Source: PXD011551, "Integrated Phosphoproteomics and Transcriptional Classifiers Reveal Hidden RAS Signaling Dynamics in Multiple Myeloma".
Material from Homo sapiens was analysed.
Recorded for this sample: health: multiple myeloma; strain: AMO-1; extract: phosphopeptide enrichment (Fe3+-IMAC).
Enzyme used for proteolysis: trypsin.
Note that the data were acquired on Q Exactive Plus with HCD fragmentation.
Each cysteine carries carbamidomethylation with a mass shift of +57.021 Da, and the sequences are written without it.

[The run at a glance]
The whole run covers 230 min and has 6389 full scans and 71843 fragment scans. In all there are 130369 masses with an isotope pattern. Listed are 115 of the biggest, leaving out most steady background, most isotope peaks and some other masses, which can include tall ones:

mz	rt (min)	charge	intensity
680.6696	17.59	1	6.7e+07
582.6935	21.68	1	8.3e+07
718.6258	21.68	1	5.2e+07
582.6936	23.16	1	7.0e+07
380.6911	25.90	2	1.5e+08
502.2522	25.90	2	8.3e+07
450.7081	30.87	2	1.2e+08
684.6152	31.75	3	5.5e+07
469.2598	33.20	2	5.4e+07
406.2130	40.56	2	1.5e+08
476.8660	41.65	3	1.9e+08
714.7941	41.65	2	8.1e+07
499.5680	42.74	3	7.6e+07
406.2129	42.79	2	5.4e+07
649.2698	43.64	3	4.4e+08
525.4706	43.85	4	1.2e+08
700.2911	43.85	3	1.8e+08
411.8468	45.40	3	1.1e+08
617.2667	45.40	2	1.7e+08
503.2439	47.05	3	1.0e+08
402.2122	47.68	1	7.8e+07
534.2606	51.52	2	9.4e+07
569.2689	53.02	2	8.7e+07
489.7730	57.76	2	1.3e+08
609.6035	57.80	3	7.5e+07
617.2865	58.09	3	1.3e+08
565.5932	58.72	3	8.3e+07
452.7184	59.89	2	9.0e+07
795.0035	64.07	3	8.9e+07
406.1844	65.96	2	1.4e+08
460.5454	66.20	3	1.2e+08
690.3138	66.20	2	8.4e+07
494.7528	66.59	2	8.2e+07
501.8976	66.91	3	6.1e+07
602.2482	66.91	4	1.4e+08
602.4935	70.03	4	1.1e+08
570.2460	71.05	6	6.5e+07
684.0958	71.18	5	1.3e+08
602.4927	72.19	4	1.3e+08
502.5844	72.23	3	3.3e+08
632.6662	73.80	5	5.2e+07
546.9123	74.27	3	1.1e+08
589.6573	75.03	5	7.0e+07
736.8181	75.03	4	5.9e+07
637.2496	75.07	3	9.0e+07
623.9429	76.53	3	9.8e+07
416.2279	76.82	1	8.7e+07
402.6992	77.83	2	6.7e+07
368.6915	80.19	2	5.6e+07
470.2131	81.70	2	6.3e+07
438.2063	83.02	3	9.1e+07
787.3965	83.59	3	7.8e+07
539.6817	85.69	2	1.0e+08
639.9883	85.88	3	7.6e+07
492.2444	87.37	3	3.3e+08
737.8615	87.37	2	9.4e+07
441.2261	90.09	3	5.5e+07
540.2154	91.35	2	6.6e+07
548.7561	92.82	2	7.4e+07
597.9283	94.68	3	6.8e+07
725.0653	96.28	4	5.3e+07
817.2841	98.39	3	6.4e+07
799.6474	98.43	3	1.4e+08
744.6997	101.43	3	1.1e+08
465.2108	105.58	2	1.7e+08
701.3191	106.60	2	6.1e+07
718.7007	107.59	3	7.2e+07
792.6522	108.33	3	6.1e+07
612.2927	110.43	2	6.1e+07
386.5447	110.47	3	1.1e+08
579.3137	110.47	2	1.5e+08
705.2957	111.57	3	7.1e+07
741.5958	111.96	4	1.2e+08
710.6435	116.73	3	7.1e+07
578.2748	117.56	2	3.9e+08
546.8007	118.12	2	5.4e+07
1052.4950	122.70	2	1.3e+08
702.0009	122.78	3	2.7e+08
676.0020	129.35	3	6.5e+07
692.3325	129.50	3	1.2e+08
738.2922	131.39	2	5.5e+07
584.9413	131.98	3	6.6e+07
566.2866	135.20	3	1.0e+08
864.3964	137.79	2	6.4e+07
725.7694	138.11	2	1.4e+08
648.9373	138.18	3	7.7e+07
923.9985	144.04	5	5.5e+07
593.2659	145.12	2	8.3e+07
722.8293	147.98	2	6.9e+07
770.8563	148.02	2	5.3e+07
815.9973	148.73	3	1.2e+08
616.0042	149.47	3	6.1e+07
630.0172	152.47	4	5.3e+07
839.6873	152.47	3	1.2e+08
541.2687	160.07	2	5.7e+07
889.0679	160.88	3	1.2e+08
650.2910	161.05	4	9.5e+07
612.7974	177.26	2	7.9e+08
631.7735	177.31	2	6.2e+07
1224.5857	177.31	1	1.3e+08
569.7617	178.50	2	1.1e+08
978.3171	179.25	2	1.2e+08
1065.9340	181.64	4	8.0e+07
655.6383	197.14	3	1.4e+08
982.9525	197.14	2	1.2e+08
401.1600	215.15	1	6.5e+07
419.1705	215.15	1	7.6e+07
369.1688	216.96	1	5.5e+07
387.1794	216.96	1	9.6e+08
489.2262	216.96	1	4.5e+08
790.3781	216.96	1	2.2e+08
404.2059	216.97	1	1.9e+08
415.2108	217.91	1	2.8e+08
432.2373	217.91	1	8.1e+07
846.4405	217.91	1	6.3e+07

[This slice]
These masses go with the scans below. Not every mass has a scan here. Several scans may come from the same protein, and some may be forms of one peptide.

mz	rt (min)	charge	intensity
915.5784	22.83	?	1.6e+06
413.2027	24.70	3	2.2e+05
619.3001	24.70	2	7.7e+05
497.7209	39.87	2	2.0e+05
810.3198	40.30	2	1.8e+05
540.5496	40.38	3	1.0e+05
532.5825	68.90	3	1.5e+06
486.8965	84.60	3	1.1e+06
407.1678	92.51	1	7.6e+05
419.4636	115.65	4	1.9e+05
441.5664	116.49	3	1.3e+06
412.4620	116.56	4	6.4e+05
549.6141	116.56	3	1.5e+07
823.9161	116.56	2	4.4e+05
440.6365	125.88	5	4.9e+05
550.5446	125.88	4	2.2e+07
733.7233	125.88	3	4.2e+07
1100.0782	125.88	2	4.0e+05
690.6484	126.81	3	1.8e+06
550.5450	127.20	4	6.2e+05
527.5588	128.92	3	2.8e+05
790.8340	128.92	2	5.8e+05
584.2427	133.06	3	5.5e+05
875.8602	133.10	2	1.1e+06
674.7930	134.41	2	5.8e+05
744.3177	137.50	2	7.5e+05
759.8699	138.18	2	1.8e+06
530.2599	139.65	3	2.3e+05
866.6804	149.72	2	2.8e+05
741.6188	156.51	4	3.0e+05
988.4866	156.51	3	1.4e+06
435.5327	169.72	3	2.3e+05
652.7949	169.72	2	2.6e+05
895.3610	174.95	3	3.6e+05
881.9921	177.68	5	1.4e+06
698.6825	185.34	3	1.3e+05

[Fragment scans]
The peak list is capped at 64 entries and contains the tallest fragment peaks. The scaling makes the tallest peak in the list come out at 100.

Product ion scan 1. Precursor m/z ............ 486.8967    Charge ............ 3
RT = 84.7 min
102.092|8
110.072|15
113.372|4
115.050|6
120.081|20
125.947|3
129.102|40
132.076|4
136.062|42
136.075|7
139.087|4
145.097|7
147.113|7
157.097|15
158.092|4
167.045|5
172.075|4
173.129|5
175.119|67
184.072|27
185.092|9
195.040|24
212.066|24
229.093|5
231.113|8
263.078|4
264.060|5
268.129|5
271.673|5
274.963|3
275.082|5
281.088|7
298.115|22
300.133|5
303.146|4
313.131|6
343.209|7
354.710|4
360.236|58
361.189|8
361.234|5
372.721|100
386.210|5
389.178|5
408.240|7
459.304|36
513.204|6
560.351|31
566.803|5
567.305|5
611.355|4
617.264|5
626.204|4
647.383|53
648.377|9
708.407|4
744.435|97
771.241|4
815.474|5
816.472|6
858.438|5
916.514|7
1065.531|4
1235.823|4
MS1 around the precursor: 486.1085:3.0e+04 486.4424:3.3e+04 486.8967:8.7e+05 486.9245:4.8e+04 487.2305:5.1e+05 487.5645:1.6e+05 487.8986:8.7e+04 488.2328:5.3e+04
Match: NNS(+79.97)FTAPSTVGKR
ID confidence: firm
Peak assignments:
- Imm-F, 120.081
- VG-28 internal, 129.102
- VG internal, 157.097
- y1-17, 158.092
- y1, 175.119
- PS internal, 185.092
- b2-17, 212.066
- b2, 229.093
- y5-18^2+, 271.673
- b3-98, 298.115
- y3-17, 343.209
- y3, 360.236
- y7^2+, 372.721
- y8^2+, 408.240
- y4, 459.304
- y5, 560.351
- y11-98^2+, 566.803
- y11-98^2+ M+1, 567.305
- b6-98, 617.264
- y6, 647.383
- y7, 744.435
- y8, 815.474
- y9, 916.514

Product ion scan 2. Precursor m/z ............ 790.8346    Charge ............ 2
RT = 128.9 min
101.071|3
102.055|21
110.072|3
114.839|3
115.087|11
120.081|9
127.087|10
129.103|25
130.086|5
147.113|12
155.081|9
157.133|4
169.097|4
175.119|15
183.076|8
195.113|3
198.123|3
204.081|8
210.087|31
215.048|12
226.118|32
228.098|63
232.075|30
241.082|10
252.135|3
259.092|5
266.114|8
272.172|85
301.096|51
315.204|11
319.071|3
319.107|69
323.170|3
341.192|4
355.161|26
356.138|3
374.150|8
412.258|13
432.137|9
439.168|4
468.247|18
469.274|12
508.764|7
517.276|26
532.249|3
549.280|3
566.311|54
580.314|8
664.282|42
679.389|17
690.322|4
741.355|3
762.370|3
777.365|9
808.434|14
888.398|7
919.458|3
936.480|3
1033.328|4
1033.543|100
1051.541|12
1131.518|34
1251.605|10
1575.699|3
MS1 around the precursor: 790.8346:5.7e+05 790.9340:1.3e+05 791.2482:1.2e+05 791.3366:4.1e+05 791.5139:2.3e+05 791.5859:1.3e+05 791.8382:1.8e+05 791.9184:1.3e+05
Match: ACSMPQELPQS(+79.97)PR
ID confidence: firm
Peak assignments:
- Imm-Q, 101.071
- Imm-E, 102.055
- y1, 175.119
- PQ-28 internal, 198.123
- a2, 204.081
- PQ internal, 226.118
- b2, 232.075
- y2, 272.172
- b3-18, 301.096
- b3, 319.107
- y3-98, 341.192
- PQE internal, 355.161
- b4-18, 432.137
- y3, 439.168
- PQEL internal, 468.247
- y9-98^2+, 517.276
- y5, 664.282
- y6-98, 679.389
- y6, 777.365
- y7-98, 808.434
- y7-18, 888.398
- y9-98, 1033.543
- y9, 1131.518
- y11-98, 1251.605

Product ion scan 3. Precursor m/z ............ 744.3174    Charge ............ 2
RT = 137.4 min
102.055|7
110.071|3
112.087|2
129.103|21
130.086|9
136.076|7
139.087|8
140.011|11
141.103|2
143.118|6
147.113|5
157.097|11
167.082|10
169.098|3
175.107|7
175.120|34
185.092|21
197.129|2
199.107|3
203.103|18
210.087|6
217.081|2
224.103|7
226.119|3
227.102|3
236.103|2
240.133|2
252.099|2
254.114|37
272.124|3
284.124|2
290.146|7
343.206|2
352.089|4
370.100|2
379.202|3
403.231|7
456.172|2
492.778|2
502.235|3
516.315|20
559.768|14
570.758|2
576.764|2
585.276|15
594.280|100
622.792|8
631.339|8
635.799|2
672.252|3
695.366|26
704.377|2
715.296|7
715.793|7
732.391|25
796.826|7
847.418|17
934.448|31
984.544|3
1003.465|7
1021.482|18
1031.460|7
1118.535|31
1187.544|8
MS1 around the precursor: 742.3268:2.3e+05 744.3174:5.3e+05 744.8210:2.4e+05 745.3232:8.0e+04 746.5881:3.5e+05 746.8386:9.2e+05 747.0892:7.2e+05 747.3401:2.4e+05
Match: TTS(+79.97)PSSDTDLLDR
ID confidence: firm
Peak assignments:
- Imm-R-17, 112.087
- a2, 175.107
- y1, 175.120
- b2-18, 185.092
- b2, 203.103
- DT internal, 217.081
- b3-98, 272.124
- y2, 290.146
- b3-18, 352.089
- b3, 370.100
- y3, 403.231
- y9-18^2+, 502.235
- y4, 516.315
- y10^2+, 559.768
- y11-98^2+, 594.280
- y5, 631.339
- y6, 732.391
- y7, 847.418
- y8, 934.448
- y9-18, 1003.465
- y9, 1021.482
- y10, 1118.535
- y11-98, 1187.544

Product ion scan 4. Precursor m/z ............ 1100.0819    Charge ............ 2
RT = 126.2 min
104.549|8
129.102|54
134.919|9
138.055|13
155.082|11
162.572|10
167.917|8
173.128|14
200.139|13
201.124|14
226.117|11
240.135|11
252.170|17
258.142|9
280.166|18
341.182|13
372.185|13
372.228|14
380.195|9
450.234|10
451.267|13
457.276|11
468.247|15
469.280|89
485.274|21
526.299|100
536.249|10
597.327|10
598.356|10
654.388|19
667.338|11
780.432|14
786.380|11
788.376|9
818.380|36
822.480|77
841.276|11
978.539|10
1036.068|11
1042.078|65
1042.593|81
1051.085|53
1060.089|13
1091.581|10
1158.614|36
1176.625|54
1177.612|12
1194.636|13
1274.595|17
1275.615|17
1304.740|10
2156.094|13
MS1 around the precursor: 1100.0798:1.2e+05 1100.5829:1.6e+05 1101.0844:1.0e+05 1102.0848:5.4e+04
Match: SLGNILQAKPTSS(+79.97)PAKGPPQK
ID confidence: good
Alternatives: SLGNILQAKPTS(+79.97)SPAKGPPQK - speculative
Peak assignments for the first candidate:
- y1-18, 129.102
- GP internal, 155.082
- a2, 173.128
- AK internal, 200.139
- b2, 201.124
- PQ internal, 226.117
- b3-18, 240.135
- b3, 258.142
- b4, 372.185
- y3, 372.228
- GPPQ internal, 380.195
- y4-18, 451.267
- a5, 457.276
- b5-17, 468.247
- y4, 469.280
- b5, 485.274
- y5, 526.299
- b12-17^2+, 597.327
- b6, 598.356
- y6, 654.388
- b8-17, 780.432
- y8, 822.480
- y10-98, 978.539
- parent-98^2+, 1051.085
- parent-17^2+, 1091.581
- y12-98, 1176.625
- y12, 1274.595
- y13-98, 1304.740

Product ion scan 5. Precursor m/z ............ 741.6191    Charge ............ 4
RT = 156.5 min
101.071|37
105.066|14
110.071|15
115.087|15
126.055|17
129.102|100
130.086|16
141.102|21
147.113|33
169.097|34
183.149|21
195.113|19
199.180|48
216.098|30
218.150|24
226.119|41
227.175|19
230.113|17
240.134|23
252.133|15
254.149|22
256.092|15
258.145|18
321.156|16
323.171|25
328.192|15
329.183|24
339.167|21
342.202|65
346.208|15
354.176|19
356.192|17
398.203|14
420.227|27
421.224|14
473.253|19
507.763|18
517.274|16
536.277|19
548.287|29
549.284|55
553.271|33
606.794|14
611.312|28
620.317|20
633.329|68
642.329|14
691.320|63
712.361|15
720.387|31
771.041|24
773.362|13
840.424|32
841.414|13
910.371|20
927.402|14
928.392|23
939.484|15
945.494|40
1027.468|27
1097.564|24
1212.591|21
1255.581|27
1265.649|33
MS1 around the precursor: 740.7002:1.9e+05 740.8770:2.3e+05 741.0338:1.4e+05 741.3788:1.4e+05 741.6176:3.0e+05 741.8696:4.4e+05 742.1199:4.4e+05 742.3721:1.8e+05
Match: KQEGPATQVDSAVGTLPATS(+79.97)PQSTSVQAK
ID confidence: good
Peak assignments:
- Imm-Q, 101.071
- y1-18, 129.102
- y1-17, 130.086
- y1, 147.113
- y2, 218.150
- GPA internal, 226.119
- b2-17, 240.134
- y5-17^2+, 258.145
- y3-17, 329.183
- y3, 346.208
- PATQ internal, 398.203
- y9^2+, 473.253
- y10-98^2+, 507.763
- b12^2+, 606.794
- b6, 611.312
- y13-98^2+, 642.329
- y13^2+, 691.320
- b7, 712.361
- y7, 720.387
- b8, 840.424
- b9, 939.484
- y9, 945.494
- b12, 1212.591

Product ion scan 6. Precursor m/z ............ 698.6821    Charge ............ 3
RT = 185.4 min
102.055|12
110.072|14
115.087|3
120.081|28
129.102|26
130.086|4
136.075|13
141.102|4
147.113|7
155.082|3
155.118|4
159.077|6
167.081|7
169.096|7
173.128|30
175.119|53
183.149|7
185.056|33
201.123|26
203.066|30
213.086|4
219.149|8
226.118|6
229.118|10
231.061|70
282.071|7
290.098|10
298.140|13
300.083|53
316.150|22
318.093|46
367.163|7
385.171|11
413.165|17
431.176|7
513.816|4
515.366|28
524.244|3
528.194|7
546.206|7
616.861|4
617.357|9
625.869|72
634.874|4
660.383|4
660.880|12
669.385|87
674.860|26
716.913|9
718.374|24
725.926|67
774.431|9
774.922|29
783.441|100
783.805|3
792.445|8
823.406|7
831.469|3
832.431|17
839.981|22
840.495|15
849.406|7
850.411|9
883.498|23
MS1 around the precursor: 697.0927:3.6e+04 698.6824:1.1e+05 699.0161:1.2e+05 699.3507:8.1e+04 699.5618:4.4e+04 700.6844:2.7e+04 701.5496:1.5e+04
Match: DDSLDLSPQGRLS(+79.97)DVLKR
ID confidence: good
Peak assignments:
- SL-28 internal, 173.128
- y1, 175.119
- SL internal, 201.123
- a2, 203.066
- PQ internal, 226.118
- LD internal, 229.118
- b2, 231.061
- a3, 290.098
- DSL-18 internal, 298.140
- b3-18, 300.083
- DSL internal, 316.150
- b3, 318.093
- b4-18, 413.165
- b4, 431.176
- y4, 515.366
- b5-18, 528.194
- b5, 546.206
- y11-98^2+, 625.869
- y12-98^2+, 669.385
- y11^2+, 674.860
- y12^2+, 718.374
- y13-98^2+, 725.926
- y13^2+, 774.922
- y14-98^2+, 783.441
- y14^2+, 832.431
- y15-98^2+, 839.981
- y16-98^2+, 883.498

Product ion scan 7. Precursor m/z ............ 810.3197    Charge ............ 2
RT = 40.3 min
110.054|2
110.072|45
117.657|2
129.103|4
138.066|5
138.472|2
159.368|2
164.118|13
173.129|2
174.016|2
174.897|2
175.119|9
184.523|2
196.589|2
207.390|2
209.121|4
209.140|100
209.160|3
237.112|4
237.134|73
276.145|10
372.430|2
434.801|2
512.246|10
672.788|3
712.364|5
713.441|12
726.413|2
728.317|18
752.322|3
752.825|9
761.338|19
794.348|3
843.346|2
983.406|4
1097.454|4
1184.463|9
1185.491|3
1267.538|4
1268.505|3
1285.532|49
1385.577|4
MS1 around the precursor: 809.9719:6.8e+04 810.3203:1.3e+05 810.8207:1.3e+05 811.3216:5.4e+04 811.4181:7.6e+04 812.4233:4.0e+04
Match: HVTSNAS(+79.97)DSESSYR
ID confidence: good
Alternatives: HVTS(+79.97)NASDSESSYR - speculative
Peak assignments for the first candidate:
- Imm-H, 110.072
- y1, 175.119
- a2, 209.140
- b2, 237.134
- y4, 512.246
- y6, 728.317
- parent-98^2+, 761.338
- b8-98, 794.348
- y7, 843.346
- y9-98, 983.406
- b11-98, 1097.454
- y12-98, 1285.532

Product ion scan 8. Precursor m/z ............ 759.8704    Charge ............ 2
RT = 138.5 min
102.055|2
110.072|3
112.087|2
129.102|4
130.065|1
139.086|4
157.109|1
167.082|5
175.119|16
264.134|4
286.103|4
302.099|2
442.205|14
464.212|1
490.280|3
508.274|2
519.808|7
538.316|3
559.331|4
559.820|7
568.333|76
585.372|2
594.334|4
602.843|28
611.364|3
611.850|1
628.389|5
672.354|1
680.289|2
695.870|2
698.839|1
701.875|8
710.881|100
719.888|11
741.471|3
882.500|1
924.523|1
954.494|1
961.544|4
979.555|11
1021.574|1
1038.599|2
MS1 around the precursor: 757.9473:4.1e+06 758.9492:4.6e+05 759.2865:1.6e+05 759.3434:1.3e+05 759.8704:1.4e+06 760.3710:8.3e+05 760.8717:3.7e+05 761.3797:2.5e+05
Match: not identified

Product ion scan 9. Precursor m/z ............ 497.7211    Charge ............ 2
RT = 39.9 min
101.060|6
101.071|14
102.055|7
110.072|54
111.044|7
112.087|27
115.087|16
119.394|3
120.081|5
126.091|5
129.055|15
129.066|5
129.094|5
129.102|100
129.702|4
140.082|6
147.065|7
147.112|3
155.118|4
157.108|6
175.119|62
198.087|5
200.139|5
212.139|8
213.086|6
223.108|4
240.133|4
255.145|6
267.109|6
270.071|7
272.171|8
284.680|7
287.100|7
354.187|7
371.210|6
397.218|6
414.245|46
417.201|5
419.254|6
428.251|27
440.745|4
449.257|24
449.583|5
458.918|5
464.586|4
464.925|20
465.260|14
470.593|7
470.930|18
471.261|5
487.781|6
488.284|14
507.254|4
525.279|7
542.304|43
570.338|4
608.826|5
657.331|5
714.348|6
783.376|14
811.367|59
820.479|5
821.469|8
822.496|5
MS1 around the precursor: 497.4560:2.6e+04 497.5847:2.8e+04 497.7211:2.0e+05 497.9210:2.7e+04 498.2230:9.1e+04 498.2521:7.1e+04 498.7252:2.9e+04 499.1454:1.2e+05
Match: LS(+79.97)GDQPAAR
ID confidence: firm
Peak assignments:
- Imm-Q, 101.071
- Imm-R-17, 112.087
- y1-18, 157.108
- y1, 175.119
- b3-98, 240.133
- y4-17, 397.218
- y4, 414.245
- y5-17, 525.279
- y5, 542.304
- y6, 657.331
- y7, 714.348
- y8-98, 783.376

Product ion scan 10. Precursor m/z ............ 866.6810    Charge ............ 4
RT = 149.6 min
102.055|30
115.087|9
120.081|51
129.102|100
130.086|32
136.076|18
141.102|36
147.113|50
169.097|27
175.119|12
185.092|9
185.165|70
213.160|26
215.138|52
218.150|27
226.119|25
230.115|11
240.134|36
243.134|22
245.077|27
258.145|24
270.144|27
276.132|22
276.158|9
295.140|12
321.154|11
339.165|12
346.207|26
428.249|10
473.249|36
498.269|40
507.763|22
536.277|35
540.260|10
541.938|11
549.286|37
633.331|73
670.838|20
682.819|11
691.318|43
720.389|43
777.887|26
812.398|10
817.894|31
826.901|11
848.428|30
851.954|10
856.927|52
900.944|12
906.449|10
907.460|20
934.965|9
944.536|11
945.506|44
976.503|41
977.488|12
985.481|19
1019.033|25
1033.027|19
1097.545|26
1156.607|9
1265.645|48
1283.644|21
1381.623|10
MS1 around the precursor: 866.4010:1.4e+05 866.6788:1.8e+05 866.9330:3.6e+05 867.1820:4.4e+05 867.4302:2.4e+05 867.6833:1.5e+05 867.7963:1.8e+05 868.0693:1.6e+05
Relative to scan 5, the neutral mass is about 500.25 Da heavier. Shared peaks include that scan's y1, y2, y3, y7, y9, y9^2+ and y13^2+. Shifted by that mass, divided by the ion's charge: scan 5's b12^2+ to 856.927 (b17^2+ here).
Match: ISDGKKQEGPATQVDSAVGTLPATS(+79.97)PQSTSVQAK
ID confidence: good
Peak assignments:
- Imm-E, 102.055
- y1-18, 129.102
- y1-17, 130.086
- y1, 147.113
- y2, 218.150
- GPA internal, 226.119
- y5-17^2+, 258.145
- PAT internal, 270.144
- y3, 346.207
- y4-17, 428.249
- y9^2+, 473.249
- y10-98^2+, 507.763
- b13^2+, 670.838
- y13-17^2+, 682.819
- y13^2+, 691.318
- y7, 720.389
- b15^2+, 777.887
- b16-18^2+, 812.398
- y16-18^2+, 817.894
- y16^2+, 826.901
- b17-17^2+, 848.428
- b17^2+, 856.927
- b18^2+, 906.449
- b19^2+, 934.965
- y9, 945.506
- b20-18^2+, 976.503
- b20^2+, 985.481
- b21-18^2+, 1033.027
- y13-98, 1283.644
- y13, 1381.623

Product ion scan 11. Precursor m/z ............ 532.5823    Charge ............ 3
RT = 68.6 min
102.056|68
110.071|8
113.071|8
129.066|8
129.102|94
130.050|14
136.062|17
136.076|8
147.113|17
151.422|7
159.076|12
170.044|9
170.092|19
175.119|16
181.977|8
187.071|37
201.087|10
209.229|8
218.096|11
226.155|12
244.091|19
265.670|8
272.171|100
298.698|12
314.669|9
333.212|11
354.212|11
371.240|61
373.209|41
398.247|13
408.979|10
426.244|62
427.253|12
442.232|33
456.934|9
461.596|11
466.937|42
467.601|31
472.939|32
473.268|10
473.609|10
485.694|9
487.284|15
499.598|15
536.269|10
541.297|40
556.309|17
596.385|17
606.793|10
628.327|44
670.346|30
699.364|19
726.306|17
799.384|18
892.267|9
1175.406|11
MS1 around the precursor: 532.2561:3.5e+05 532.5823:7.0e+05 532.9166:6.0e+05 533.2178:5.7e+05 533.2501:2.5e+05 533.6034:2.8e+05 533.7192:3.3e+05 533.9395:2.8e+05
Match: KLGAGEGGEASVS(+79.97)PEK
ID confidence: firm
Peak assignments:
- Imm-E, 102.056
- y1-18, 129.102
- y1, 147.113
- GEG internal, 244.091
- y6-98^2+, 314.669
- y3, 373.209
- y4-98, 442.232
- y5-98, 541.297
- b6, 556.309
- y6-98, 628.327
- b8, 670.346
- y7-98, 699.364
- y6, 726.306
- b9, 799.384

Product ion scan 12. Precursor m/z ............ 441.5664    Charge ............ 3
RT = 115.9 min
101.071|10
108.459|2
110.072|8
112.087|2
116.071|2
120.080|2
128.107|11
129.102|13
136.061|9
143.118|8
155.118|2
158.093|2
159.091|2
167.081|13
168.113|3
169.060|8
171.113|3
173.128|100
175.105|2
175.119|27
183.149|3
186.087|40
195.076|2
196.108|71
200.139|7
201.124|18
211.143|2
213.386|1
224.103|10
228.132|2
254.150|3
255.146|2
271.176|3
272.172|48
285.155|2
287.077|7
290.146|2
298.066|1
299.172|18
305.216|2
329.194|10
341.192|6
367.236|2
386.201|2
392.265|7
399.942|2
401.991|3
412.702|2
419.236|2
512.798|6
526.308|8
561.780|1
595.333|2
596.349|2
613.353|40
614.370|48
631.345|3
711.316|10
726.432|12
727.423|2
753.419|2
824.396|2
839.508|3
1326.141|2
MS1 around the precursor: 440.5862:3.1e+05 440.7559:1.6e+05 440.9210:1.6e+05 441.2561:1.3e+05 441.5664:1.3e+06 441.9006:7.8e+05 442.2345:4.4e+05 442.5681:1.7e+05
Match: TVANLLSGKS(+79.97)PR
ID confidence: firm
Peak assignments:
- Imm-R-17, 112.087
- VA-28 internal, 143.118
- y1-17, 158.093
- VA internal, 171.113
- a2, 173.128
- y1, 175.119
- AN internal, 186.087
- NL-28 internal, 200.139
- b2, 201.124
- NL internal, 228.132
- b3-18, 254.150
- y2-17, 255.146
- y2, 272.172
- VAN internal, 285.155
- ANL internal, 299.172
- y3-98, 341.192
- b4, 386.201
- y7^2+, 412.702
- y10-98^2+, 512.798
- y5-98, 526.308
- y10^2+, 561.780
- b6-17, 595.333
- y6-98, 613.353
- y6, 711.316
- y7-98, 726.432
- y7, 824.396
- y8-98, 839.508

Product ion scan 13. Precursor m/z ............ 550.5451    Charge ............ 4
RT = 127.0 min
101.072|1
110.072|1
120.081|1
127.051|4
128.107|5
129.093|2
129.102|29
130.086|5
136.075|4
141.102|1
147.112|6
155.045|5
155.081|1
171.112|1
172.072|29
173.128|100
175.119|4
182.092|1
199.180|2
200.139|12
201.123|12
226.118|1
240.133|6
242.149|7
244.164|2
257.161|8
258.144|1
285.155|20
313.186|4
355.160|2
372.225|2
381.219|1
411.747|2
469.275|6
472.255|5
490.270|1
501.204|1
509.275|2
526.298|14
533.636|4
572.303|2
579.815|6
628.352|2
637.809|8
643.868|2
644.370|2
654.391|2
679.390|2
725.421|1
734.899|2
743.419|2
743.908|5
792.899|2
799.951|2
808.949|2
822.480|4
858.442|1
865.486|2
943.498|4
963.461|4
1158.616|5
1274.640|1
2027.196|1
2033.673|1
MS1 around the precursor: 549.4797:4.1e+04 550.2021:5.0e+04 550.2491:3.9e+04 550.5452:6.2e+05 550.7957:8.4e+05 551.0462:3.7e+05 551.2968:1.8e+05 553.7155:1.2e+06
The same neutral mass as scan 4, at another charge. Shared peaks include that scan's b2, b3, y3, y4, y5, y6 and y8.
Match: SLGNILQAKPTSS(+79.97)PAKGPPQK
ID confidence: fair
Alternatives: SLGNILQAKPTS(+79.97)SPAKGPPQK - speculative; SLGNILQAKPT(+79.97)SSPAKGPPQK - speculative
Peak assignments for the first candidate:
- Imm-Q, 101.072
- y1-18, 129.102
- y1-17, 130.086
- y1, 147.112
- GP internal, 155.081
- LG internal, 171.112
- GN internal, 172.072
- a2, 173.128
- AK internal, 200.139
- b2, 201.123
- PQ internal, 226.118
- b3-18, 240.133
- LQ internal, 242.149
- y2-18, 257.161
- b3, 258.144
- LGN internal, 285.155
- LQA internal, 313.186
- b4-17, 355.160
- y3, 372.225
- y8^2+, 411.747
- y4, 469.275
- y5-17, 509.275
- y5, 526.298
- y16^3+, 572.303
- y12^2+, 637.809
- y6, 654.391
- y7, 725.421
- y15-17^2+, 792.899
- y16-98^2+, 808.949
- y8, 822.480
- b18-98^2+, 865.486

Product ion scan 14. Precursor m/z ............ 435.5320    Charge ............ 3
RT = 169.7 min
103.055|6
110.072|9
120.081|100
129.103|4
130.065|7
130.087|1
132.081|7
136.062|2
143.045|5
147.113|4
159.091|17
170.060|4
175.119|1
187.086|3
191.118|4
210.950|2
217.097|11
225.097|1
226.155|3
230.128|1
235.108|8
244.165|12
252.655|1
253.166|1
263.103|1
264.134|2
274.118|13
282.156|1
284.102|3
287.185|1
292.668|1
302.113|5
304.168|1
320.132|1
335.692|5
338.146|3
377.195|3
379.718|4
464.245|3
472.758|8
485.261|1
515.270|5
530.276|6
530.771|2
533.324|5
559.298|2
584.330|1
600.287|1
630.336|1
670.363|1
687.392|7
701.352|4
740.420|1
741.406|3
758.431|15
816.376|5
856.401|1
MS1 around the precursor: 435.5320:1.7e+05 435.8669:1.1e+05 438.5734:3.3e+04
Match: FDWAARFS(+79.97)PK
ID confidence: firm
Peak assignments:
- Imm-F, 120.081
- y1-18, 129.103
- y1-17, 130.087
- y1, 147.113
- Imm-W, 159.091
- y2-18, 226.155
- a2, 235.108
- y2, 244.165
- b2, 263.103
- DW-28 internal, 274.118
- DW internal, 302.113
- y7-98^2+, 379.718
- y8-98^2+, 472.758
- WAAR internal, 485.261
- y9-98^2+, 530.276
- y6-98, 687.392
- y7-98, 758.431
- y7, 856.401

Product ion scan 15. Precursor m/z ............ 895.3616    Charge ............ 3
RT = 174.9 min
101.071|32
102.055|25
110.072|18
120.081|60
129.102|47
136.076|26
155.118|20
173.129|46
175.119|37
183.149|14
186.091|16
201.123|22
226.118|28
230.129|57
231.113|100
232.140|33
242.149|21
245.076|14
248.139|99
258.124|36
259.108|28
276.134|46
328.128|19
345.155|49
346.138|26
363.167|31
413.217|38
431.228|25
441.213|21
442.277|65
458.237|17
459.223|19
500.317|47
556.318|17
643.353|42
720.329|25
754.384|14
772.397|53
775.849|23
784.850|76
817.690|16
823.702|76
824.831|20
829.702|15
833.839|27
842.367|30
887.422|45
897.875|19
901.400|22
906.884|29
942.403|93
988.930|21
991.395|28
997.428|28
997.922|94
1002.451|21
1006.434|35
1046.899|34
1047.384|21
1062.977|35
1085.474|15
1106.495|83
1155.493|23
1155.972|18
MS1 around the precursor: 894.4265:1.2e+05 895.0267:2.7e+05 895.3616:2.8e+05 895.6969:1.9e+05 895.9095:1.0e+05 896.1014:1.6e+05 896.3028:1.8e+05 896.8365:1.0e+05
Match: QFSIQAEDERES(+79.97)T(+79.97)DDESNPLGR as its M+1 isotope
ID confidence: firm
Peak assignments:
- a1, 101.071
- Imm-E, 102.055
- Imm-F, 120.081
- y1, 175.119
- y2, 232.140
- a2, 248.139
- b2-18, 258.124
- b2-17, 259.108
- b2, 276.134
- b3-18, 345.155
- b3-17, 346.138
- b3, 363.167
- y4, 442.277
- b4-18, 458.237
- b4-17, 459.223
- y5, 556.318
- y6, 643.353
- y7-18, 754.384
- y7, 772.397
- y14-98^2+, 833.839
- y8, 887.422
- b8-18, 901.400
- y17-98^2+, 991.395
- y9, 1002.451

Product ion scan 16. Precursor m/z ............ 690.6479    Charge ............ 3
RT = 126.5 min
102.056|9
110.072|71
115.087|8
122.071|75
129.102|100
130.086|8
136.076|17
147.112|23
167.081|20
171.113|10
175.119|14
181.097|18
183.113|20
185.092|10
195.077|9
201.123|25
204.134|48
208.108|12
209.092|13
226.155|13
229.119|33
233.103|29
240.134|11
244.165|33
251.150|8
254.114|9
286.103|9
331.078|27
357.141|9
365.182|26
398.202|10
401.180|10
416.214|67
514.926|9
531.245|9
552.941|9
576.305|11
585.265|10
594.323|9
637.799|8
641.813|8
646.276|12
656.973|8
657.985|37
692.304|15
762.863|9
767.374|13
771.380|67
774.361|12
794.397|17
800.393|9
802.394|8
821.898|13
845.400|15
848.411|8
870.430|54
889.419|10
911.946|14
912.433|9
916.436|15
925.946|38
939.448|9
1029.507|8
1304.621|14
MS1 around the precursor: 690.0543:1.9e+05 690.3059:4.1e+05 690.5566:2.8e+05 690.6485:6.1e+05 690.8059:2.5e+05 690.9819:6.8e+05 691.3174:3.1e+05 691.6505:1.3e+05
Match: LDSS(+79.97)PSVSSTLAAKDDPDGK
ID confidence: fair
Alternatives: LDS(+79.97)SPSVSSTLAAKDDPDGK - speculative
Peak assignments for the first candidate:
- y1-18, 129.102
- y1-17, 130.086
- y1, 147.112
- a2, 201.123
- y2, 204.134
- b2, 229.119
- y4-18, 398.202
- y4, 416.214
- y5, 531.245
- parent-98^3+, 657.985
- y7, 774.361
- y16^2+, 794.397
- y8, 845.400
- y9, 916.436
- y13, 1304.621

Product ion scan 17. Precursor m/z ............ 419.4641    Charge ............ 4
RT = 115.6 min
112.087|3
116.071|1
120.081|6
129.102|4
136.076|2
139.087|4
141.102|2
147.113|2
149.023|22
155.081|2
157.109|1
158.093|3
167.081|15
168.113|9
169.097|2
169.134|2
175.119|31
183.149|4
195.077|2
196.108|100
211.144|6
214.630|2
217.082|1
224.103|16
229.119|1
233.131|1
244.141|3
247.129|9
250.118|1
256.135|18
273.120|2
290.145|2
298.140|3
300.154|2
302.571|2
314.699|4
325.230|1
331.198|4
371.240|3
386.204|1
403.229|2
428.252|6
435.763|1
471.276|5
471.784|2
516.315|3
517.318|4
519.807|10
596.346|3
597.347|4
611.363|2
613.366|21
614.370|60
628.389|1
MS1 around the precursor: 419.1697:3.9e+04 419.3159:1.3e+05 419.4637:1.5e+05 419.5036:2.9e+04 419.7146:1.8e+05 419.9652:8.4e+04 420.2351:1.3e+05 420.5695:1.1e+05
Match: RSES(+79.97)PPAELPSLRR
ID confidence: good
Peak assignments:
- Imm-R-17, 112.087
- y1-18, 157.109
- y1-17, 158.093
- y1, 175.119
- b2, 244.141
- y5^2+, 314.699
- y6^2+, 371.240
- y7^2+, 435.763
- y8^2+, 471.276
- y9^2+, 519.807
- y5-17, 611.363
- y5, 628.389

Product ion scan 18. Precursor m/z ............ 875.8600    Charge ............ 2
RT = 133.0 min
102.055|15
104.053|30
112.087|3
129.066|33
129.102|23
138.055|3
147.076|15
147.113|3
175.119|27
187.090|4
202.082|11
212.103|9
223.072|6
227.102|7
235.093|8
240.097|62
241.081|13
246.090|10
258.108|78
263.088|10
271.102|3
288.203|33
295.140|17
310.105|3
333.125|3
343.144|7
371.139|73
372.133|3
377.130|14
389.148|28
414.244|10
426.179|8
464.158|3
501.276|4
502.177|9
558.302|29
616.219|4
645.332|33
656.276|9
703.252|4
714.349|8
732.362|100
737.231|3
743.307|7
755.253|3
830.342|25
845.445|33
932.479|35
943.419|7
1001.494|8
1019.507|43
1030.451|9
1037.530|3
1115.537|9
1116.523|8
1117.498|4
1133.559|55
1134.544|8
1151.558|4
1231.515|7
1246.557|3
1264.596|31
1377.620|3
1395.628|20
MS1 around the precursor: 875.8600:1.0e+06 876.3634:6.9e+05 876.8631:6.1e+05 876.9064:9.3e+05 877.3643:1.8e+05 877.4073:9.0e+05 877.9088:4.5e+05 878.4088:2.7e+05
Match: EQMMNSSISSGSGS(+79.97)LR
ID confidence: good
Alternatives: EQMMNSSISSGS(+79.97)GSLR - speculative
Peak assignments for the first candidate:
- a1, 102.055
- Imm-M, 104.053
- Imm-R-17, 112.087
- y1, 175.119
- NS internal, 202.082
- MM-28 internal, 235.093
- b2-18, 240.097
- b2-17, 241.081
- MN internal, 246.090
- b2, 258.108
- MM internal, 263.088
- y2, 288.203
- MNS internal, 333.125
- b3-18, 371.139
- MMN internal, 377.130
- b3, 389.148
- y4-98, 414.244
- y5-98, 501.276
- b4-18, 502.177
- y6-98, 558.302
- b5-18, 616.219
- y7-98, 645.332
- y6, 656.276
- b6-18, 703.252
- y8-98, 732.362
- y7, 743.307
- y8, 830.342
- y9-98, 845.445
- y10-98, 932.479
- y9, 943.419
- y11-98, 1019.507
- y10, 1030.451
- y11, 1117.498
- y12-98, 1133.559
- y13-98, 1264.596
- y14-98, 1395.628

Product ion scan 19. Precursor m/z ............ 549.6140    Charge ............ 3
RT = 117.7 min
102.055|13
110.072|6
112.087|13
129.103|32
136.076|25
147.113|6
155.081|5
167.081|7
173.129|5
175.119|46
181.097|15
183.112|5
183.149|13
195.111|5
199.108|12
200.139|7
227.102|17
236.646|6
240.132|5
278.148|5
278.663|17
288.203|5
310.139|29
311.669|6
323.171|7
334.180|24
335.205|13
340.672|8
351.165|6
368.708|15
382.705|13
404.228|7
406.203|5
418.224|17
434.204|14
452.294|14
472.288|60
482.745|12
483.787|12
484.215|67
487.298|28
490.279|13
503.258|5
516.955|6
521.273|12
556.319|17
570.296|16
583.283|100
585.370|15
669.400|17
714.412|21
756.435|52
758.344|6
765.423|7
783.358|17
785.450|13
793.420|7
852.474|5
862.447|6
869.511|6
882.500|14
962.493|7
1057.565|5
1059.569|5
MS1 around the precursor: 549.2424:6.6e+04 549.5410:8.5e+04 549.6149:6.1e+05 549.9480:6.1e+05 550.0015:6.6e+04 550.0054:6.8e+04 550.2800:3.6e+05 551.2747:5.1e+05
Match: KRSES(+79.97)PPAELPSLR
ID confidence: good
Alternatives: KRS(+79.97)ESPPAELPSLR - speculative
Peak assignments for the first candidate:
- Imm-E, 102.055
- Imm-R-17, 112.087
- y1, 175.119
- y4^2+, 236.646
- y2, 288.203
- b6-98^2+, 334.180
- b7-98^2+, 382.705
- b8-98^2+, 418.224
- y4, 472.288
- b9-98^2+, 482.745
- y9^2+, 490.279
- parent-98^3+, 516.955
- b5-98, 570.296
- y5, 585.370
- y6, 714.412
- y7, 785.450
- y8, 882.500

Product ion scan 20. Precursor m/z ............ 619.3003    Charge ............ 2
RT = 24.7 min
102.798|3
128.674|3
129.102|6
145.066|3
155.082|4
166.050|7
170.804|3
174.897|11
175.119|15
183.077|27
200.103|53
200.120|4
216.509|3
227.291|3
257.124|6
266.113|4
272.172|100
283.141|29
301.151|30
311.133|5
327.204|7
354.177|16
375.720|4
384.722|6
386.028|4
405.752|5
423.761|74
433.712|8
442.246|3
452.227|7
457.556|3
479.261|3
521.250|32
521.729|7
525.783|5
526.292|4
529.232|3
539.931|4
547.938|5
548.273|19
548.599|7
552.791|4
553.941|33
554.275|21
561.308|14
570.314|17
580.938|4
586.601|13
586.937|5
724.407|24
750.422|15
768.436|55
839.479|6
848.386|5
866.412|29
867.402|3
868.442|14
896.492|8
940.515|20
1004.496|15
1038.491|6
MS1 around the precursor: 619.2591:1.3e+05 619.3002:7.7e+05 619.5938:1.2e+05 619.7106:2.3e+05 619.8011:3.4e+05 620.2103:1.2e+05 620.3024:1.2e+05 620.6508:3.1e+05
Match: AQTAPTKTS(+79.97)PR
ID confidence: good
Peak assignments:
- y1, 175.119
- b2-17, 183.077
- b2, 200.103
- y2, 272.172
- b3-18, 283.141
- b3, 301.151
- PTK internal, 327.204
- b4-18, 354.177
- y7-98^2+, 384.722
- y7^2+, 433.712
- y4-98, 442.246
- parent-98^2+, 570.314
- y7-98, 768.436
- y8-98, 839.479
- y7, 866.412
- b9-98, 868.442
- y9-98, 940.515
- y9, 1038.491

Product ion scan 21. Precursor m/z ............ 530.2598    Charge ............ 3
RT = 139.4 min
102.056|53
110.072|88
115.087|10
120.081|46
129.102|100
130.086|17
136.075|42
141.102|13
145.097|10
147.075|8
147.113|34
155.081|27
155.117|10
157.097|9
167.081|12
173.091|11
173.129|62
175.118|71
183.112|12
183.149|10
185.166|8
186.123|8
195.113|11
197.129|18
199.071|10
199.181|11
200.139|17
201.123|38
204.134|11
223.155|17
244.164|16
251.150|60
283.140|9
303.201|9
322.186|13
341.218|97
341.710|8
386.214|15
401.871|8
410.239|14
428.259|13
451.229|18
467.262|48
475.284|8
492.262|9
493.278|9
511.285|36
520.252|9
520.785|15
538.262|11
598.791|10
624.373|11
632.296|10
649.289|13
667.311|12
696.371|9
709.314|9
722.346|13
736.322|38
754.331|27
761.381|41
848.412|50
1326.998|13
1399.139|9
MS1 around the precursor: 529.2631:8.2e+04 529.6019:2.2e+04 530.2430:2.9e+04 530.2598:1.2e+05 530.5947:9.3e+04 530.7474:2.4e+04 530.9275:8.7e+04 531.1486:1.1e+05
Match: HLAESESLLTS(+79.97)PPK
ID confidence: good
Peak assignments:
- Imm-E, 102.056
- Imm-H, 110.072
- y1-18, 129.102
- y1-17, 130.086
- y1, 147.113
- a2, 223.155
- y2, 244.164
- b2, 251.150
- b3, 322.186
- y3, 341.218
- y4-98, 410.239
- b4, 451.229
- y5-98, 511.285
- b5-18, 520.252
- y10-98^2+, 520.785
- b5, 538.262
- y6-98, 624.373
- b6-18, 649.289
- y6, 722.346
- b7-18, 736.322
- b7, 754.331

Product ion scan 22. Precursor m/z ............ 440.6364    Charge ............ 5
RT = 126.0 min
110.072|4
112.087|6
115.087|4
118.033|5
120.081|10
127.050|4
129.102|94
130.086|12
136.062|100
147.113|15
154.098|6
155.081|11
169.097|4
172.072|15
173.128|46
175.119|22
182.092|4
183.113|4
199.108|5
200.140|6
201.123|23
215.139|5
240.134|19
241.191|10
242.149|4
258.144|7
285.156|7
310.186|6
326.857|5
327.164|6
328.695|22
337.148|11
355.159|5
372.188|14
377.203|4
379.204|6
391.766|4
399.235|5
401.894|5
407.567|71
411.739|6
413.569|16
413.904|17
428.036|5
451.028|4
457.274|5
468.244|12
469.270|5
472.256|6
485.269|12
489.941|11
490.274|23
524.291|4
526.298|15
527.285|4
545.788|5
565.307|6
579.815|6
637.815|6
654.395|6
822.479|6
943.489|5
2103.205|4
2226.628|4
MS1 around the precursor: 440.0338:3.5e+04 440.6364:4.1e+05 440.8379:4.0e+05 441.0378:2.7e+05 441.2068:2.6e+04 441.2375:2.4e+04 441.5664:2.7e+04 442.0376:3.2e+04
The same neutral mass as scan 4, at another charge and at about the same time. Recurring here: scan 4's b2, b3, b4, b5, y4, y5, y6 and y8.
Match: SLGNILQAKPTSS(+79.97)PAKGPPQK
ID confidence: fair
Alternatives: SLGNILQAKPTS(+79.97)SPAKGPPQK - speculative; SLGNILQAKPT(+79.97)SSPAKGPPQK - speculative
Peak assignments for the first candidate:
- y1-18, 129.102
- y1-17, 130.086
- y1, 147.113
- a2, 173.128
- b2-18, 183.113
- b2, 201.123
- b3-18, 240.134
- b3, 258.144
- LGN internal, 285.156
- b4-17, 355.159
- b4, 372.188
- y8^2+, 411.739
- a5, 457.274
- y13^3+, 468.244
- y4, 469.270
- b5, 485.269
- y5, 526.298
- y12^2+, 637.815
- y6, 654.395
- y8, 822.479

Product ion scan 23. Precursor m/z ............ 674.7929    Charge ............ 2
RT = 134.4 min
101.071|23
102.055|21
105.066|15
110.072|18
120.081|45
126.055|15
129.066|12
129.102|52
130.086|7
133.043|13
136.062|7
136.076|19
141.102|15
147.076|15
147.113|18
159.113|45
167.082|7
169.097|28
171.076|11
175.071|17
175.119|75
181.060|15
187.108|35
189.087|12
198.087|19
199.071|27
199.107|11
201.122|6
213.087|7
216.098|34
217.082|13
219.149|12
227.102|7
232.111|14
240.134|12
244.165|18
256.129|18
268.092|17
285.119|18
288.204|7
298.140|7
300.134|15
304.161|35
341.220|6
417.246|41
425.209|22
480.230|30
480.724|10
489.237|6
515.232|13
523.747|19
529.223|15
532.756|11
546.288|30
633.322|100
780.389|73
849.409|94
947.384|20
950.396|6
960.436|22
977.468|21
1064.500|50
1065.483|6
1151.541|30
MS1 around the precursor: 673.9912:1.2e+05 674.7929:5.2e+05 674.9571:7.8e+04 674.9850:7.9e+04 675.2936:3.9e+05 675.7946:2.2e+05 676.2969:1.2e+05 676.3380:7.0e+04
Match: VSSQS(+79.97)FSEIER
ID confidence: firm
Peak assignments:
- Imm-Q, 101.071
- Imm-E, 102.055
- Imm-F, 120.081
- SS-28 internal, 147.076
- a2, 159.113
- b2-18, 169.097
- SS internal, 175.071
- y1, 175.119
- b2, 187.108
- SE-28 internal, 189.087
- SQ-18 internal, 198.087
- SE-18 internal, 199.071
- SQ internal, 216.098
- SE internal, 217.082
- b3-18, 256.129
- y2, 304.161
- y3, 417.246
- y7-98^2+, 425.209
- y8-98^2+, 489.237
- y8-18^2+, 529.223
- y9-98^2+, 532.756
- y4, 546.288
- y5, 633.322
- y6, 780.389
- y7-98, 849.409
- y7, 947.384
- y8-98, 977.468
- y9-98, 1064.500
- y10-98, 1151.541

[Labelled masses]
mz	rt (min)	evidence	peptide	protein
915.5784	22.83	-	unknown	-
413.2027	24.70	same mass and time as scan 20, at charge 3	AQTAPTKTS(+79.97)PR	TRIP12
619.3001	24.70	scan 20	AQTAPTKTS(+79.97)PR	TRIP12
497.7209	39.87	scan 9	LS(+79.97)GDQPAAR	TCOF1
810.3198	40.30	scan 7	HVTSNAS(+79.97)DSESSYR (site uncertain)	DLG1
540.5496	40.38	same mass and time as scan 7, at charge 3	HVTSNAS(+79.97)DSESSYR (site uncertain)	DLG1
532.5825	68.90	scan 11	KLGAGEGGEASVS(+79.97)PEK	TCOF1
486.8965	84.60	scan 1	NNS(+79.97)FTAPSTVGKR	PARN
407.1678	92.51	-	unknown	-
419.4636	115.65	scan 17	RSES(+79.97)PPAELPSLRR	TRIP12
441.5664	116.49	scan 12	TVANLLSGKS(+79.97)PR	TCOF1
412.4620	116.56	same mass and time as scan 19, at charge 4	KRSES(+79.97)PPAELPSLR (site uncertain)	TRIP12
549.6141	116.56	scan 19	KRSES(+79.97)PPAELPSLR (site uncertain)	TRIP12
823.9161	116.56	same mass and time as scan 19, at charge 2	KRSES(+79.97)PPAELPSLR (site uncertain)	TRIP12
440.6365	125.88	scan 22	SLGNILQAKPTSS(+79.97)PAKGPPQK (site uncertain)	TCOF1
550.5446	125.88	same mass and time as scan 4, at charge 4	SLGNILQAKPTSS(+79.97)PAKGPPQK (site uncertain)	TCOF1
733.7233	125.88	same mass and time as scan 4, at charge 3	SLGNILQAKPTSS(+79.97)PAKGPPQK (site uncertain)	TCOF1
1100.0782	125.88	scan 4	SLGNILQAKPTSS(+79.97)PAKGPPQK (site uncertain)	TCOF1
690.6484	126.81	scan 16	LDSS(+79.97)PSVSSTLAAKDDPDGK (site uncertain)	TCOF1
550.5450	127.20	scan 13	SLGNILQAKPTSS(+79.97)PAKGPPQK (site uncertain)	TCOF1
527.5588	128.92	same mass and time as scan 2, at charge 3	ACSMPQELPQS(+79.97)PR	MINDY1
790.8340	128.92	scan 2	ACSMPQELPQS(+79.97)PR	MINDY1
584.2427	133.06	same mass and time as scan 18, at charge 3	EQMMNSSISSGSGS(+79.97)LR (site uncertain)	DLG1
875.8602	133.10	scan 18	EQMMNSSISSGSGS(+79.97)LR (site uncertain)	DLG1
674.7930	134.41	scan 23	VSSQS(+79.97)FSEIER	ARFGAP2
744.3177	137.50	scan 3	TTS(+79.97)PSSDTDLLDR	PHF12
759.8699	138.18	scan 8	unknown	-
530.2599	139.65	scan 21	HLAESESLLTS(+79.97)PPK	TRIP12
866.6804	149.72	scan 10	ISDGKKQEGPATQVDSAVGTLPATS(+79.97)PQSTSVQAK	a variant or close relative of TCOF1
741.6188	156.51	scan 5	KQEGPATQVDSAVGTLPATS(+79.97)PQSTSVQAK	a variant or close relative of TCOF1
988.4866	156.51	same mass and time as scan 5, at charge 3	KQEGPATQVDSAVGTLPATS(+79.97)PQSTSVQAK	a variant or close relative of TCOF1
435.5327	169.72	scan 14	FDWAARFS(+79.97)PK	TRIP12
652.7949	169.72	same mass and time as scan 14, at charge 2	FDWAARFS(+79.97)PK	TRIP12
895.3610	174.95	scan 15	QFSIQAEDERES(+79.97)T(+79.97)DDESNPLGR as its M+1 isotope	TRIP12
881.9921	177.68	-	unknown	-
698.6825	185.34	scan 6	DDSLDLSPQGRLS(+79.97)DVLKR	TRIP12

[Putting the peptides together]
- Scans 4, 5, 9, 10, 11, 12, 13, 16 and 22: 7 peptides of Treacle protein (TCOF1, Q13428) or of its close relatives.
- Scans 6, 14, 15, 17, 19, 20 and 21: 7 peptides of E3 ubiquitin-protein ligase TRIP12 (TRIP12, Q14669). These scans cover residues 260-269, 308-322, 932-945, 985-1002, 1365-1386 and 1419-1429 of its 1992 residues.
- Scans 7 and 18: 2 peptides of Disks large homolog 1 (DLG1, Q12959). These scans cover residues 562-577 and 681-694 of its 904 residues.